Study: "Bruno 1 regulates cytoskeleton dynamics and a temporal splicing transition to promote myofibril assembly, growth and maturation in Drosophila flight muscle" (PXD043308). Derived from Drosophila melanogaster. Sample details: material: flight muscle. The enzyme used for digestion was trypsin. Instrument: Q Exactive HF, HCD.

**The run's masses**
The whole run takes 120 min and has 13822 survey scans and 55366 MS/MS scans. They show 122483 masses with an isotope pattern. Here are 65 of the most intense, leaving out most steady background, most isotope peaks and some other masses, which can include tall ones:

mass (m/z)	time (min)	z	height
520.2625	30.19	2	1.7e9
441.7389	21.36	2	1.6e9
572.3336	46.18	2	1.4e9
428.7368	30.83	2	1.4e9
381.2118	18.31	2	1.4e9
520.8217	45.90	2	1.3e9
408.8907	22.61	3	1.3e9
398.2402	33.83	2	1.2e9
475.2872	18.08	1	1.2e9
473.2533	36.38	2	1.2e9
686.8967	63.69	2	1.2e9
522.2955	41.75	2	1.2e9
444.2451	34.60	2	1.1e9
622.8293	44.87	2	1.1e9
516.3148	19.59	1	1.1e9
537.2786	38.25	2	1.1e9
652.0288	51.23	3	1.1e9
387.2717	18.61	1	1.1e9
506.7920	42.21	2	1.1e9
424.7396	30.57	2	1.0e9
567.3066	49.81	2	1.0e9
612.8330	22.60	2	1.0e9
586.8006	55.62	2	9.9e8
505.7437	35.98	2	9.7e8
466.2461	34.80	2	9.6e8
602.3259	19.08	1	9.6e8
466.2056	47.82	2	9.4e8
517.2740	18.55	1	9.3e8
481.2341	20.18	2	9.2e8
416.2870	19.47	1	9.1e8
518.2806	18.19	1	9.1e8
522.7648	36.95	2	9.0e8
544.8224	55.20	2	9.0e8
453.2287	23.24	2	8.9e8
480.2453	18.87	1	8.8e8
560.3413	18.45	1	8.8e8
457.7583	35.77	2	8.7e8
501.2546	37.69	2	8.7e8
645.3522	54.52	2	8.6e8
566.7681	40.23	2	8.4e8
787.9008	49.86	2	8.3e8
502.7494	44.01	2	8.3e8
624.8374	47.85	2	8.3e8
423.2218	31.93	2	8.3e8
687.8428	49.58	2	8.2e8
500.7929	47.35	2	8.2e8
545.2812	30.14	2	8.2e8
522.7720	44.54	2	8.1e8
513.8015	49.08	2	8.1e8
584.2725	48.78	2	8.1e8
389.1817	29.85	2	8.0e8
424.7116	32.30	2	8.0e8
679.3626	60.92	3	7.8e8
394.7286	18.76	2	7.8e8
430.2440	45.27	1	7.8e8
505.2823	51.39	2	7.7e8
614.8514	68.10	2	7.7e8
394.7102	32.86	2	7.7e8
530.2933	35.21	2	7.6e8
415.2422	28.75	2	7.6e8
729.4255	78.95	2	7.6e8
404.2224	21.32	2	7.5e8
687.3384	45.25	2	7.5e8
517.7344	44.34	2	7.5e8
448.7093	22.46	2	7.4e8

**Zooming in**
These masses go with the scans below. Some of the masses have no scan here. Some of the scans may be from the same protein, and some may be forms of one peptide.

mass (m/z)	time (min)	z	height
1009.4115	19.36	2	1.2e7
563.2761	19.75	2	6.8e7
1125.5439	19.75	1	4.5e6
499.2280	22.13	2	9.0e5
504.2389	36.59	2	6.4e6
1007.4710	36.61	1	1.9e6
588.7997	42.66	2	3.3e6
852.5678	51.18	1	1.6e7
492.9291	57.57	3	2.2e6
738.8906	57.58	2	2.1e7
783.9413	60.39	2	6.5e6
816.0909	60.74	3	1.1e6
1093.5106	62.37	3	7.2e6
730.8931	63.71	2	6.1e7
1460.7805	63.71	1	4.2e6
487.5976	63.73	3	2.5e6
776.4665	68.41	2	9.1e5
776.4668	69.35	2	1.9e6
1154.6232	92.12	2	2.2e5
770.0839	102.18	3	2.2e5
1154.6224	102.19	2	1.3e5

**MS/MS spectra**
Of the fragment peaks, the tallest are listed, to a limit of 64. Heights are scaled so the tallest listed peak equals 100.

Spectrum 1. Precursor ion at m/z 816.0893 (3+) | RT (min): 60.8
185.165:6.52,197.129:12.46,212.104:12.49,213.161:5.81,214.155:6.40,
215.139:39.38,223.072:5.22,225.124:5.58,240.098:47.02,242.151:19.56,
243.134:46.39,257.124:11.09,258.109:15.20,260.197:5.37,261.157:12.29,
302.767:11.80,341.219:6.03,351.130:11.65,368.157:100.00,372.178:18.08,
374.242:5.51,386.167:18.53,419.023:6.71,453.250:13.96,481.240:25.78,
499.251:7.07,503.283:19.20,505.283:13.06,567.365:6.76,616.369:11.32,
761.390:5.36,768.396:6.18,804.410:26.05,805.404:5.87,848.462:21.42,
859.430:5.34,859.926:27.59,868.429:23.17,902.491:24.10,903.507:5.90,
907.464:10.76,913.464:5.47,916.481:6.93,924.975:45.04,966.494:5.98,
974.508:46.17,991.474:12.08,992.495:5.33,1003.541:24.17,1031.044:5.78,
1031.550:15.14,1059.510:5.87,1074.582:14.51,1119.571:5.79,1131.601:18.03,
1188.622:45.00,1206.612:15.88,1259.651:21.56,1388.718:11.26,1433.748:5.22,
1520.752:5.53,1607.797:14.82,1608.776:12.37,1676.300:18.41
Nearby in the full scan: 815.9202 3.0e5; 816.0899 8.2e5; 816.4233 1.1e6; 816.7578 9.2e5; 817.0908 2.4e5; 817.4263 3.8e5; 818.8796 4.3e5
Leading candidate: EQQIVIQSSGGLSKDEIENMIK (0.99)
Protein: Heat shock 70 kDa protein cognate 5 (Hsc70-5, P29845)
What each peak is: [(260.197, "y2"), (505.283, "y4"), (991.474, "y8"), (1119.571, "y9"), (1206.612, "y10"), (1433.748, "y13"), (1520.752, "y14"), (1607.797, "y15"), (804.410, "y15^2"), (868.429, "y16^2"), (924.975, "y17^2"), (974.508, "y18^2"), (1031.044, "y19^2"), (258.109, "b2"), (386.167, "b3"), (499.251, "b4"), (859.430, "y7-17"), (859.926, "y16-17^2"), (240.098, "b2-18"), (368.157, "b3-18"), (481.240, "b4-18"), (185.165, "int. IV-28"), (213.161, "int. IV"), (214.155, "int. QI-28"), (242.151, "int. QI"), (257.124, "int. QQ"), (341.219, "int. QIV")]
Probably co-isolated: LEEAGGATSAQIELNK (2+), giving b2 243.134, y2 261.157, b3 372.178, y3 374.242, y4 503.283, y5 616.369, y8 902.491, y9 1003.541, y10 1074.582, y11 1131.601, y12 1188.622

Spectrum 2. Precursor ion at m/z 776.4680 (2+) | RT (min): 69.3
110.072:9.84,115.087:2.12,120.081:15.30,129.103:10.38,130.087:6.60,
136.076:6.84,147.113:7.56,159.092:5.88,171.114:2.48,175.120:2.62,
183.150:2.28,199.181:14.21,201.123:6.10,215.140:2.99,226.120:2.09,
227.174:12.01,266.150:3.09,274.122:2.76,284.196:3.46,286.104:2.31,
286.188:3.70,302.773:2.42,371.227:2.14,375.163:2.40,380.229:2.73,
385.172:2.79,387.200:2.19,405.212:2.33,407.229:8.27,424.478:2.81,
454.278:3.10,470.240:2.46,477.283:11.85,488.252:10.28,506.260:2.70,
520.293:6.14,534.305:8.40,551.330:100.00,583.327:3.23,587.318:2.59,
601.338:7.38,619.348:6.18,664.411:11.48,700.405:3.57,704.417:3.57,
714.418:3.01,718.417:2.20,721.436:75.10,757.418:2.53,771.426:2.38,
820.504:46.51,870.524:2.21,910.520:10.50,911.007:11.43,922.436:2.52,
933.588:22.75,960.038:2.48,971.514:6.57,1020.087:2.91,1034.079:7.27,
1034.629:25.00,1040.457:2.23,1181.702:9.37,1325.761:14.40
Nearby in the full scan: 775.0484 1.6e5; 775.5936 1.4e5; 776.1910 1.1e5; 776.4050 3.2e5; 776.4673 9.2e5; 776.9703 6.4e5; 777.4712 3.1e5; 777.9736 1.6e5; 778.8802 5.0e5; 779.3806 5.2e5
Leading candidate: LLGSFTLVGIPPAPR(+14.02) (0.70); else something unlisted (0.30)
Protein: Heat shock 70 kDa protein cognate 5 (Hsc70-5, P29845), if the peptide is right
What each peak is: [(286.188, "y2"), (454.278, "y4"), (551.330, "y5"), (664.411, "y6"), (721.436, "y7"), (820.504, "y8"), (933.588, "y9"), (1034.629, "y10"), (1181.702, "y11"), (1325.761, "y13"), (227.174, "b2"), (284.196, "b3"), (371.227, "b4"), (619.348, "b6"), (534.305, "y5-17"), (704.417, "y7-17"), (601.338, "b6-18"), (714.418, "b7-18"), (199.181, "a2"), (171.114, "int. LG"), (215.140, "int. TL"), (266.150, "int. PPA"), (405.212, "int. LGSF"), (120.081, "Imm-F")]

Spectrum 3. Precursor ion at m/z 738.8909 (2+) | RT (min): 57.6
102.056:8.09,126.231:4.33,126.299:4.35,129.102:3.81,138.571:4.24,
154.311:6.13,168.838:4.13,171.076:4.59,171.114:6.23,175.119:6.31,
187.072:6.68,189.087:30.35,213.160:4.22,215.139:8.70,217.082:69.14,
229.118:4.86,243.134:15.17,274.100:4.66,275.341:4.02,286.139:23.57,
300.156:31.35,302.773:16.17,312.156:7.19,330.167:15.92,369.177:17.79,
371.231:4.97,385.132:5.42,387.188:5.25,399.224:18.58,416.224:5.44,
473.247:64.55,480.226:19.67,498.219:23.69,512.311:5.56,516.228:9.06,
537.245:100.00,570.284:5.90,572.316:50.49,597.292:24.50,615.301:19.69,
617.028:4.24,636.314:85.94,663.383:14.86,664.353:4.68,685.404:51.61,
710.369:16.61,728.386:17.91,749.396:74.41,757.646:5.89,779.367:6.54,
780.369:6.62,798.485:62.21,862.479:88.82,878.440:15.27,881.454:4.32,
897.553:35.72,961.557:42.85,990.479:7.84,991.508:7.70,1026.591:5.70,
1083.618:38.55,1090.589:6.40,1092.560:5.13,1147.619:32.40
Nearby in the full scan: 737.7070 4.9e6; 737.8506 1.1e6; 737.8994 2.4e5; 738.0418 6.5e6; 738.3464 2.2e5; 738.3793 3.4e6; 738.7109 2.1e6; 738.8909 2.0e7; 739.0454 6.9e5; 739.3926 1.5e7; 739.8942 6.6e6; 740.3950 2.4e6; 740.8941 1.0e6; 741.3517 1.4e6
Leading candidate: SEIGEVLLVGGM(+15.99)TR (0.99)
Protein: Heat shock 70 kDa protein cognate 5 (Hsc70-5, P29845)
What each peak is: [(175.119, "y1"), (480.226, "y4"), (537.245, "y5"), (636.314, "y6"), (749.396, "y7"), (862.479, "y8"), (961.557, "y9"), (1090.589, "y10"), (1147.619, "y11"), (217.082, "b2"), (330.167, "b3"), (387.188, "b4"), (516.228, "b5"), (615.301, "b6"), (728.386, "b7"), (416.224, "y4-64"), (473.247, "y5-64"), (572.316, "y6-64"), (685.404, "y7-64"), (798.485, "y8-64"), (897.553, "y9-64"), (1026.591, "y10-64"), (1083.618, "y11-64"), (312.156, "b3-18"), (369.177, "b4-18"), (498.219, "b5-18"), (597.292, "b6-18"), (710.369, "b7-18"), (189.087, "a2"), (187.072, "int. GE"), (213.160, "int. VL"), (215.139, "int. EI-28"), (229.118, "int. EV"), (243.134, "int. EI"), (286.139, "int. GEV"), (399.224, "int. IGEV"), (102.056, "Imm-E")]
Probably co-isolated: LGEHNIDVLEGNEQFINAAK (3+), giving b2 171.114, b3 300.156, y6 663.383, b7 779.367, b8 878.440

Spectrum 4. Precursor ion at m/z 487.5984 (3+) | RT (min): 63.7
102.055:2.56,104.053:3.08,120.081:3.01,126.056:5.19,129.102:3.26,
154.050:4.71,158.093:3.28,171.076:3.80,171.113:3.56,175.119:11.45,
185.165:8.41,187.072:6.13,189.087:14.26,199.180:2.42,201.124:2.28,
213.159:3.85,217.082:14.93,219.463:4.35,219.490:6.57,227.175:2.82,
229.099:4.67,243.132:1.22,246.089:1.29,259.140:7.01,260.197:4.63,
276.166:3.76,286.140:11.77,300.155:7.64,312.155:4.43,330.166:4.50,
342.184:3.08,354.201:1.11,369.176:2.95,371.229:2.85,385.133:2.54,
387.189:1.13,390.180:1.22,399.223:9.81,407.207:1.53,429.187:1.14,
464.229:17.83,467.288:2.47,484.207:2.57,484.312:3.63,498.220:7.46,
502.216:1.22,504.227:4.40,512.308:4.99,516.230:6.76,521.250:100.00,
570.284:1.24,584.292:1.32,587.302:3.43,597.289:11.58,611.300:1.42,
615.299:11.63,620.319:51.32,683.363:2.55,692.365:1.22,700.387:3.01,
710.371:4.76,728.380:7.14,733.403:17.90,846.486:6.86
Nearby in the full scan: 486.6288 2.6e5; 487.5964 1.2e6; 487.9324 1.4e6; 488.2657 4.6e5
Compared with scan 3, this peptide measures about 15.99 Da lighter. The peaks in common include scan 3's b2, b3, b4, b5, b6, b7 and y1. Shifted by that mass: scan 3's y4 to 464.229, y5 to 521.250, y6 to 620.319, y7 to 733.403, y8 to 846.486.
Leading candidate: SEIGEVLLVGGMTR (0.99)
Protein: Heat shock 70 kDa protein cognate 5 (Hsc70-5, P29845)
What each peak is: [(175.119, "y1"), (276.166, "y2"), (407.207, "y3"), (464.229, "y4"), (521.250, "y5"), (620.319, "y6"), (733.403, "y7"), (846.486, "y8"), (217.082, "b2"), (330.166, "b3"), (387.189, "b4"), (516.230, "b5"), (615.299, "b6"), (728.380, "b7"), (158.093, "y1-17"), (259.140, "y2-17"), (390.180, "y3-17"), (504.227, "y5-17"), (312.155, "b3-18"), (369.176, "b4-18"), (498.220, "b5-18"), (597.289, "b6-18"), (710.371, "b7-18"), (189.087, "a2"), (587.302, "a6"), (700.387, "a7"), (171.113, "int. IG"), (185.165, "int. VL-28"), (187.072, "int. GE"), (199.180, "int. LL-28"), (213.159, "int. VL"), (227.175, "int. LL"), (243.132, "int. EI"), (246.089, "int. GGM"), (286.140, "int. GEV"), (300.155, "int. EIG"), (399.223, "int. IGEV"), (102.055, "Imm-E"), (104.053, "Imm-M")]

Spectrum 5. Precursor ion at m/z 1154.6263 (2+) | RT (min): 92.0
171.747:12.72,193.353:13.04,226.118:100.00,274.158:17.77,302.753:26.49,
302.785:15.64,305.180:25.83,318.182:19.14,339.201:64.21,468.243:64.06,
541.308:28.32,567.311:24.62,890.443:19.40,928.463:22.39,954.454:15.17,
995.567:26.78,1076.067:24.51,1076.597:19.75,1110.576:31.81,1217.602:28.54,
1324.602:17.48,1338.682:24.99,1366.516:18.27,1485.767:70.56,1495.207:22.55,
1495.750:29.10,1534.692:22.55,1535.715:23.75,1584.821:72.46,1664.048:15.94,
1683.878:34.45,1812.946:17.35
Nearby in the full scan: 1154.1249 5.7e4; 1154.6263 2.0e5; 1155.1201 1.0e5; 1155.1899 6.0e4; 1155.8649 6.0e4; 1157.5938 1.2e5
Leading candidate: GVPQIEVVFDIDANGIVHVSAK isolated at M+1 (0.90)
Protein: Heat shock 70 kDa protein cognate 5 (Hsc70-5, P29845)
What each peak is: [(305.180, "y3"), (541.308, "y5"), (995.567, "y10"), (1110.576, "y11"), (1338.682, "y13"), (1485.767, "y14"), (1584.821, "y15"), (1683.878, "y16"), (1812.946, "y17"), (1076.067, "y20^2"), (339.201, "int. PQI"), (468.243, "int. PQIE"), (567.311, "int. PQIEV")]

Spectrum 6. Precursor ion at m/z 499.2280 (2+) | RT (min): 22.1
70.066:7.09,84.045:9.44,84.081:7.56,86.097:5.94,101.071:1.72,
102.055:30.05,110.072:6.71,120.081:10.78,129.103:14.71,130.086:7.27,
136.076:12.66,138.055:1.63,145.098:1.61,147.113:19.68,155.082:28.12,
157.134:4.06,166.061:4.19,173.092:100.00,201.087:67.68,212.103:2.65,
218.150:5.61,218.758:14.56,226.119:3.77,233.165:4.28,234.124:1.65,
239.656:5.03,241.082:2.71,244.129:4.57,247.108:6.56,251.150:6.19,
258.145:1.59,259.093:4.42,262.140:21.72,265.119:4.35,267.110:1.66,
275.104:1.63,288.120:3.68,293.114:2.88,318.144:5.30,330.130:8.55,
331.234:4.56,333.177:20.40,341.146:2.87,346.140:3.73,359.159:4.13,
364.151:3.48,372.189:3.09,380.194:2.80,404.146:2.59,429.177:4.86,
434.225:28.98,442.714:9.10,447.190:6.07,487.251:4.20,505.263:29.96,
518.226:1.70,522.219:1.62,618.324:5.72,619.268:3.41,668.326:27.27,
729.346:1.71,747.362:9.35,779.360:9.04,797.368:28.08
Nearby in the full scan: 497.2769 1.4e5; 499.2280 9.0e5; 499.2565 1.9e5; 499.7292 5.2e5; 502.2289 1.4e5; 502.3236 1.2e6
Leading candidate: AEEYATADK (0.99)
Protein: Heat shock 70 kDa protein cognate 5 (Hsc70-5, P29845)
What each peak is: [(147.113, "y1"), (262.140, "y2"), (333.177, "y3"), (434.225, "y4"), (505.263, "y5"), (668.326, "y6"), (797.368, "y7"), (201.087, "b2"), (330.130, "b3"), (129.103, "y1-18"), (130.086, "y1-17"), (244.129, "y2-18"), (487.251, "y5-18"), (779.360, "y7-18"), (173.092, "a2"), (241.082, "int. EE-18"), (259.093, "int. EE"), (265.119, "int. EY-28"), (275.104, "int. EY-18"), (288.120, "int. TAD"), (293.114, "int. EY"), (346.140, "int. EYA-18"), (359.159, "int. ATAD"), (364.151, "int. EYA"), (84.045, "Imm-E-18"), (84.081, "Imm-K-17"), (102.055, "Imm-E"), (136.076, "Imm-Y")]

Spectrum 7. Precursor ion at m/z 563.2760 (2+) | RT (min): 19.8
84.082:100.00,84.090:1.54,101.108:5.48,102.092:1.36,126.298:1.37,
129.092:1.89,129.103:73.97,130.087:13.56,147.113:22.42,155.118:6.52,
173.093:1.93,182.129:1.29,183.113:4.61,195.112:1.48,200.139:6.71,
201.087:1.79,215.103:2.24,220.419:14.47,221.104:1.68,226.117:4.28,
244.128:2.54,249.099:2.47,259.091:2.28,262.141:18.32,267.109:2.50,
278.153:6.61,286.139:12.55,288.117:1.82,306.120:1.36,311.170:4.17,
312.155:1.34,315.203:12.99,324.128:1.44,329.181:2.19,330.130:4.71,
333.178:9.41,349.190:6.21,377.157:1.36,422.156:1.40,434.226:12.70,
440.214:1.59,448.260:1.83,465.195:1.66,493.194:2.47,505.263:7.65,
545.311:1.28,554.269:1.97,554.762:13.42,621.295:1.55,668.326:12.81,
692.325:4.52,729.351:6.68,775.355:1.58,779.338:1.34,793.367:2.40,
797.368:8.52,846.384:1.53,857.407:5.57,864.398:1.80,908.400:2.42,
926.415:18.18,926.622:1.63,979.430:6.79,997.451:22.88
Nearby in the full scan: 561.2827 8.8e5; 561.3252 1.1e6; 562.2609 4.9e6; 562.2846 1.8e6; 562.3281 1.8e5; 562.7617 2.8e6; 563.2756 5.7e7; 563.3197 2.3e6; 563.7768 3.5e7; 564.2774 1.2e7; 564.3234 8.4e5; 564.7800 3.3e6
Relative to scan 6, the neutral mass is about 128.10 Da heavier. The peaks in common include that scan's y1, y2, y3, y4, y5, y6 and y7. Moved by the same mass: that scan's b2 to 329.181 (b3 here).
Leading candidate: KAEEYATADK (0.99)
Protein: Heat shock 70 kDa protein cognate 5 (Hsc70-5, P29845)
What each peak is: [(147.113, "y1"), (262.141, "y2"), (333.178, "y3"), (434.226, "y4"), (505.263, "y5"), (668.326, "y6"), (797.368, "y7"), (926.415, "y8"), (997.451, "y9"), (200.139, "b2"), (329.181, "b3"), (621.295, "b5"), (692.325, "b6"), (793.367, "b7"), (979.430, "b9"), (129.103, "y1-18"), (130.087, "y1-17"), (244.128, "y2-18"), (908.400, "y8-18"), (182.129, "b2-18"), (183.113, "b2-17"), (311.170, "b3-18"), (312.155, "b3-17"), (440.214, "b4-18"), (775.355, "b7-18"), (101.108, "a1"), (554.269, "p-18^2"), (554.762, "p-17^2"), (173.093, "int. AT"), (201.087, "int. AE"), (259.091, "int. EE"), (288.117, "int. TAD"), (330.130, "int. AEE"), (422.156, "int. EEY"), (493.194, "int. AEEY"), (84.082, "Imm-K-17")]

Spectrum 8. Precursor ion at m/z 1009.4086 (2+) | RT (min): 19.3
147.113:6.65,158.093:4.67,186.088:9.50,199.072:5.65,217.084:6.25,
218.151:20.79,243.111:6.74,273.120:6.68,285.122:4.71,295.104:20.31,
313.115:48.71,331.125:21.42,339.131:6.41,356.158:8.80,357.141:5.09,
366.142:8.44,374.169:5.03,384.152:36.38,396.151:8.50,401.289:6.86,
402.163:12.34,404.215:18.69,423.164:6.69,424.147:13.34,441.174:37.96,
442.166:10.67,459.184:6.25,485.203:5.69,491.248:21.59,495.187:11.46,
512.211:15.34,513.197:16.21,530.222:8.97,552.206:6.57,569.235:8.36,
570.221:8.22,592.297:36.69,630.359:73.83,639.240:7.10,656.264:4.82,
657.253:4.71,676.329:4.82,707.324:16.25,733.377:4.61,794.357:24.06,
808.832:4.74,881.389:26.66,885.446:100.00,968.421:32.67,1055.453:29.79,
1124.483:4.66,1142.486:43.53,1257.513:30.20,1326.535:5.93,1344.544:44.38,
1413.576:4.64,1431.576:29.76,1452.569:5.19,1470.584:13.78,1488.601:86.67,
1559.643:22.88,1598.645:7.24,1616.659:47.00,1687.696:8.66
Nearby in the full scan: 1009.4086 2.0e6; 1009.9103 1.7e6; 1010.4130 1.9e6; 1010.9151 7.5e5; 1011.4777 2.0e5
Leading candidate: ESNAGAGSSDSSSSSDTSGEAK (0.99)
Protein: Heat shock 70 kDa protein cognate 5 (Hsc70-5, P29845)
What each peak is: [(147.113, "y1"), (218.151, "y2"), (404.215, "y4"), (491.248, "y5"), (592.297, "y6"), (707.324, "y7"), (794.357, "y8"), (881.389, "y9"), (968.421, "y10"), (1055.453, "y11"), (1142.486, "y12"), (1257.513, "y13"), (1344.544, "y14"), (1431.576, "y15"), (1488.601, "y16"), (1559.643, "y17"), (1616.659, "y18"), (808.832, "y18^2"), (1687.696, "y19"), (217.084, "b2"), (331.125, "b3"), (402.163, "b4"), (459.184, "b5"), (530.222, "b6"), (1124.483, "y12-18"), (1326.535, "y14-18"), (1413.576, "y15-18"), (1470.584, "y16-18"), (1598.645, "y18-18"), (199.072, "b2-18"), (313.115, "b3-18"), (384.152, "b4-18"), (441.174, "b5-18"), (512.211, "b6-18"), (513.197, "b6-17"), (569.235, "b7-18"), (570.221, "b7-17"), (656.264, "b8-18"), (657.253, "b8-17"), (374.169, "a4"), (158.093, "int. NA-28"), (186.088, "int. NA"), (243.111, "int. NAG"), (273.120, "int. SNA")]

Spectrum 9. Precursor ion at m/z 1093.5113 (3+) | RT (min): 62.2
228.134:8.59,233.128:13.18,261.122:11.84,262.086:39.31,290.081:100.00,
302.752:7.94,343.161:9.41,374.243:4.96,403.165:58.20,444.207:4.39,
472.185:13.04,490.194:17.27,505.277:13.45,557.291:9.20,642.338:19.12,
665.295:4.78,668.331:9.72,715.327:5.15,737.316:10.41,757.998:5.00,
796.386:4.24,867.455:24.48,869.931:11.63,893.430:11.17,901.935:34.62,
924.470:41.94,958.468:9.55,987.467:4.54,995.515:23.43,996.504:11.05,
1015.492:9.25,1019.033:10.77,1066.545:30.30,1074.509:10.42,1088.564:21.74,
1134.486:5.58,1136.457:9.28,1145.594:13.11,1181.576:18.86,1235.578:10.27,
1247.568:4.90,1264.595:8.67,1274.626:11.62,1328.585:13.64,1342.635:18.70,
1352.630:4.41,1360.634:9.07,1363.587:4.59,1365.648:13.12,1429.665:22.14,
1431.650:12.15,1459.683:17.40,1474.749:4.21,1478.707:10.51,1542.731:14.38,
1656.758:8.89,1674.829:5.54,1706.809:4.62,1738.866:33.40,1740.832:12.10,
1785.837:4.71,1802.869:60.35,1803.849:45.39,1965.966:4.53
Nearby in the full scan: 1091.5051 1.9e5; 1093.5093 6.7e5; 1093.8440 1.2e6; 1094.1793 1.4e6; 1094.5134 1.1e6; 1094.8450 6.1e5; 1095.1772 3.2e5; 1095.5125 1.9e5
Leading candidate: C(+57.02)ELSSSQQTDINLPYLTM(+15.99)DAAGPQHMNLK (0.99)
Protein: Heat shock 70 kDa protein cognate 5 (Hsc70-5, P29845)
What each peak is: [(374.243, "y3"), (505.277, "y4"), (642.338, "y5"), (867.455, "y7"), (924.470, "y8"), (995.515, "y9"), (1066.545, "y10"), (1181.576, "y11"), (1328.585, "y12"), (1429.665, "y13"), (715.327, "y13^2"), (1542.731, "y14"), (1802.869, "y16"), (901.935, "y16^2"), (958.468, "y17^2"), (1015.492, "y18^2"), (290.081, "b2"), (403.165, "b3"), (490.194, "b4"), (1136.457, "b10"), (1363.587, "b12"), (1738.866, "y16-64"), (1785.837, "y16-17"), (869.931, "y16-64^2"), (893.430, "y16-17^2"), (1235.578, "y22-17^2"), (1342.635, "y24-18^2"), (472.185, "b4-18"), (262.086, "a2"), (228.134, "int. IN"), (233.128, "int. PY-28"), (261.122, "int. PY"), (343.161, "int. DIN"), (444.207, "int. TDIN"), (737.316, "int. PYLTM(+15.99)D")]

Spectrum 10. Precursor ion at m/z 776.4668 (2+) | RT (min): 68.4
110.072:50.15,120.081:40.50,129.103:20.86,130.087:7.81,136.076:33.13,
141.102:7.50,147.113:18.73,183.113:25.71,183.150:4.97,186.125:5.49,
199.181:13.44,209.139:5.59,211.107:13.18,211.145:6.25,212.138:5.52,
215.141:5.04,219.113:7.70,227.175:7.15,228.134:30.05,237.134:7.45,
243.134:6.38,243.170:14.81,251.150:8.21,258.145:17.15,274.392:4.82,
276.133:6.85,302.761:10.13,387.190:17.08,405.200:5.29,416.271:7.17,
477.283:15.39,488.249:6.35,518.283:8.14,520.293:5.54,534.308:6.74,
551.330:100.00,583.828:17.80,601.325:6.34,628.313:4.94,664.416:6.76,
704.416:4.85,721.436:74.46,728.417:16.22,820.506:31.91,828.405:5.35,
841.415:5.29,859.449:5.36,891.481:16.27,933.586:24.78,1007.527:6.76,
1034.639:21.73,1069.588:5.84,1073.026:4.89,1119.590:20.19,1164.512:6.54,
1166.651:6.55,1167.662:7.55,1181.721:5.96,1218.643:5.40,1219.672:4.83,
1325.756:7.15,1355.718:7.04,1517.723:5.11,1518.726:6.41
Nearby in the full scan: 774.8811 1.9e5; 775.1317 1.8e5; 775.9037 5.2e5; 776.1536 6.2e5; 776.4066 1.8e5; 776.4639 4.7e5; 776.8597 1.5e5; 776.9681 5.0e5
Leading candidate: LLGSFTLVGIPPAPR(+14.02) (0.85); else something unlisted (0.15)
Protein: Heat shock 70 kDa protein cognate 5 (Hsc70-5, P29845)
What each peak is: [(551.330, "y5"), (664.416, "y6"), (721.436, "y7"), (820.506, "y8"), (933.586, "y9"), (1034.639, "y10"), (1325.756, "y13"), (227.175, "b2"), (534.308, "y5-17"), (704.416, "y7-17"), (199.181, "a2"), (258.145, "int. LGS"), (120.081, "Imm-F")]

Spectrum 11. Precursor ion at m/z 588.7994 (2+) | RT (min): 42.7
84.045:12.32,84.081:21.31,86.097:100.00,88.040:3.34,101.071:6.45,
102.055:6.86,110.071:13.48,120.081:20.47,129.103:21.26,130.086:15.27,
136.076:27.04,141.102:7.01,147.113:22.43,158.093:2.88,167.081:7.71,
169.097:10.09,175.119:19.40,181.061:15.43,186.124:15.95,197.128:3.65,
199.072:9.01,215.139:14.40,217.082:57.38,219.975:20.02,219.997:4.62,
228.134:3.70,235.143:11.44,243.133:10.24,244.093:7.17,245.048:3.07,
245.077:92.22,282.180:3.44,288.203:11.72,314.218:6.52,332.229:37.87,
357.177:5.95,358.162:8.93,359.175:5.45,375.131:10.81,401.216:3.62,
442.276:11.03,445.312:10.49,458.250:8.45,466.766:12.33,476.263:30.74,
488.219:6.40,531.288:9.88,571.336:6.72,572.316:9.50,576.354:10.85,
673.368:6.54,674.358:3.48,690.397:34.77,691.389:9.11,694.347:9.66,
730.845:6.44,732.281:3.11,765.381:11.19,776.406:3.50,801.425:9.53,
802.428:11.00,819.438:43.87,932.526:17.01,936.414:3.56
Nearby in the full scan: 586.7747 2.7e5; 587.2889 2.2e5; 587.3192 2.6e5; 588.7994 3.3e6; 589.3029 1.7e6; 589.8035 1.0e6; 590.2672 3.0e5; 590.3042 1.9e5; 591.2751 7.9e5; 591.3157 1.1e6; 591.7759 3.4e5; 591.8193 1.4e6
Leading candidate: DEIENMIK(+57.02)K (0.90)
Protein: Heat shock 70 kDa protein cognate 5 (Hsc70-5, P29845)
What each peak is: [(147.113, "y1"), (332.229, "y2"), (445.312, "y3"), (576.354, "y4"), (690.397, "y5"), (819.438, "y6"), (932.526, "y7"), (466.766, "y7^2"), (531.288, "y8^2"), (245.077, "b2"), (358.162, "b3"), (732.281, "b6"), (129.103, "y1-18"), (130.086, "y1-17"), (314.218, "y2-18"), (673.368, "y5-17"), (801.425, "y6-18"), (401.216, "y6-18^2"), (458.250, "y7-17^2"), (88.040, "a1"), (217.082, "a2"), (215.139, "int. EI-28"), (243.133, "int. EI"), (244.093, "int. EN"), (357.177, "int. IEN"), (359.175, "int. NMI"), (375.131, "int. ENM"), (488.219, "int. IENM"), (84.045, "Imm-E-18"), (84.081, "Imm-K-17"), (86.097, "Imm-L/I"), (102.055, "Imm-E")]

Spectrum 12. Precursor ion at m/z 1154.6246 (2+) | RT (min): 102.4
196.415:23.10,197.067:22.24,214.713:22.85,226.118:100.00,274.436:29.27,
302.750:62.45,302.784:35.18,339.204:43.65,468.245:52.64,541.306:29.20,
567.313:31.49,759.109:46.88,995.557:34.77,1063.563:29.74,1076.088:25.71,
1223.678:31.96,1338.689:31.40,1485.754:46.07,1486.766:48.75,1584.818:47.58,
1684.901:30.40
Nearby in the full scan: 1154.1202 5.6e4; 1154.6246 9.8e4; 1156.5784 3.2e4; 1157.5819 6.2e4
Leading candidate: GVPQIEVVFDIDANGIVHVSAK isolated at M+1 (0.90)
Protein: Heat shock 70 kDa protein cognate 5 (Hsc70-5, P29845)
What each peak is: [(541.306, "y5"), (995.557, "y10"), (1223.678, "y12"), (1338.689, "y13"), (1485.754, "y14"), (1584.818, "y15"), (1076.088, "y20^2"), (468.245, "int. PQIE"), (567.313, "int. PQIEV"), (1486.766, "y14 13C")]

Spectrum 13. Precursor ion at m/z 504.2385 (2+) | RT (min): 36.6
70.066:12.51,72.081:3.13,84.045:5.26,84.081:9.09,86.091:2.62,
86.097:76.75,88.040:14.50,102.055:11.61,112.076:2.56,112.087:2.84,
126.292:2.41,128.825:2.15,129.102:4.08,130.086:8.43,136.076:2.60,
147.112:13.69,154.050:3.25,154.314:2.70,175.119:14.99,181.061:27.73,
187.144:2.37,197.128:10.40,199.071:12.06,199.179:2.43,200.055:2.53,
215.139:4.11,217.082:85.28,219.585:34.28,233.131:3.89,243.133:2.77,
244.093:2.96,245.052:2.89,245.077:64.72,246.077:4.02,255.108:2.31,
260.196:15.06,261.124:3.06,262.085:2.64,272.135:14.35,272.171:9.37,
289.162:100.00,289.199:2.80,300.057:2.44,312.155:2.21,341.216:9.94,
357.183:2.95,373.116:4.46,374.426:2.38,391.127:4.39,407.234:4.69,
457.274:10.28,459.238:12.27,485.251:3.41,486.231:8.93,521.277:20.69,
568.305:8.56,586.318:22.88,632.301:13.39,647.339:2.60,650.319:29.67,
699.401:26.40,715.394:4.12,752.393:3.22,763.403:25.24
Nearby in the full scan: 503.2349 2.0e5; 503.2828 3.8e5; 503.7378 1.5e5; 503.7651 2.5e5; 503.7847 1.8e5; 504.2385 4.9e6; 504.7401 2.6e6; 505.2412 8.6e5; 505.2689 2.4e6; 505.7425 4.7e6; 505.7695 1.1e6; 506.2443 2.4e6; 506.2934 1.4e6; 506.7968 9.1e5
Against scan 11, this peptide measures about 169.12 Da lighter. The peaks in common include that scan's b2 and y1. Shifted by that mass: scan 11's y4 to 407.234 (y3 here), y5 to 521.277 (y4 here), y6 to 650.319 (y5 here), y7 to 763.403 (y6 here).
Leading candidate: DEIENM(+15.99)IK (0.99)
Protein: Heat shock 70 kDa protein cognate 5 (Hsc70-5, P29845)
What each peak is: [(147.112, "y1"), (260.196, "y2"), (407.234, "y3"), (521.277, "y4"), (650.319, "y5"), (763.403, "y6"), (245.077, "b2"), (129.102, "y1-18"), (130.086, "y1-17"), (457.274, "y4-64"), (586.318, "y5-64"), (632.301, "y5-18"), (699.401, "y6-64"), (88.040, "a1"), (217.082, "a2"), (215.139, "int. EI-28"), (243.133, "int. EI"), (244.093, "int. EN"), (262.085, "int. NM(+15.99)"), (373.116, "int. ENM(+15.99)-18"), (391.127, "int. ENM(+15.99)"), (84.045, "Imm-E-18"), (84.081, "Imm-K-17"), (86.097, "Imm-L/I"), (102.055, "Imm-E")]

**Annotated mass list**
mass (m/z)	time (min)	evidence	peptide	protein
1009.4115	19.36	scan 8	ESNAGAGSSDSSSSSDTSGEAK	Hsc70-5
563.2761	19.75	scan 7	KAEEYATADK	Hsc70-5
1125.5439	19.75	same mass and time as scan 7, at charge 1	KAEEYATADK	Hsc70-5
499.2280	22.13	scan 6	AEEYATADK	Hsc70-5
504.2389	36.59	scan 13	DEIENM(+15.99)IK	Hsc70-5
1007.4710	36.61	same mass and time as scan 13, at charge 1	DEIENM(+15.99)IK	Hsc70-5
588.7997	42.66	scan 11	DEIENMIK(+57.02)K	Hsc70-5
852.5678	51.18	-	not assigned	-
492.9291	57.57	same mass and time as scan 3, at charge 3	SEIGEVLLVGGM(+15.99)TR	Hsc70-5
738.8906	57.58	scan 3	SEIGEVLLVGGM(+15.99)TR	Hsc70-5
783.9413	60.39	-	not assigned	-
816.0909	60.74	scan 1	EQQIVIQSSGGLSKDEIENMIK	Hsc70-5
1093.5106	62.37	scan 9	C(+57.02)ELSSSQQTDINLPYLTM(+15.99)DAAGPQHMNLK	Hsc70-5
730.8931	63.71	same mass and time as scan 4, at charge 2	SEIGEVLLVGGMTR	Hsc70-5
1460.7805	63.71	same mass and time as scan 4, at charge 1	SEIGEVLLVGGMTR	Hsc70-5
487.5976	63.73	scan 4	SEIGEVLLVGGMTR	Hsc70-5
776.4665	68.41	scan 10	LLGSFTLVGIPPAPR(+14.02)	Hsc70-5
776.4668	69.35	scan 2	LLGSFTLVGIPPAPR(+14.02) (uncertain)	Hsc70-5, if the peptide is right
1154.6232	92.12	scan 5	GVPQIEVVFDIDANGIVHVSAK isolated at M+1	Hsc70-5
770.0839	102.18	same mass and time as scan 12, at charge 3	GVPQIEVVFDIDANGIVHVSAK isolated at M+1	Hsc70-5
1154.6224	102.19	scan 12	GVPQIEVVFDIDANGIVHVSAK isolated at M+1	Hsc70-5

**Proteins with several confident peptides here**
- Scans 1, 3, 4, 5, 6, 7, 8, 9, 10, 11, 12 and 13: 10 peptides of Heat shock 70 kDa protein cognate 5 (Hsc70-5, P29845). These scans cover residues 317-345, 378-391, 499-535, 542-573 and 660-681 of its 686 residues. Scan 2 may belong here too.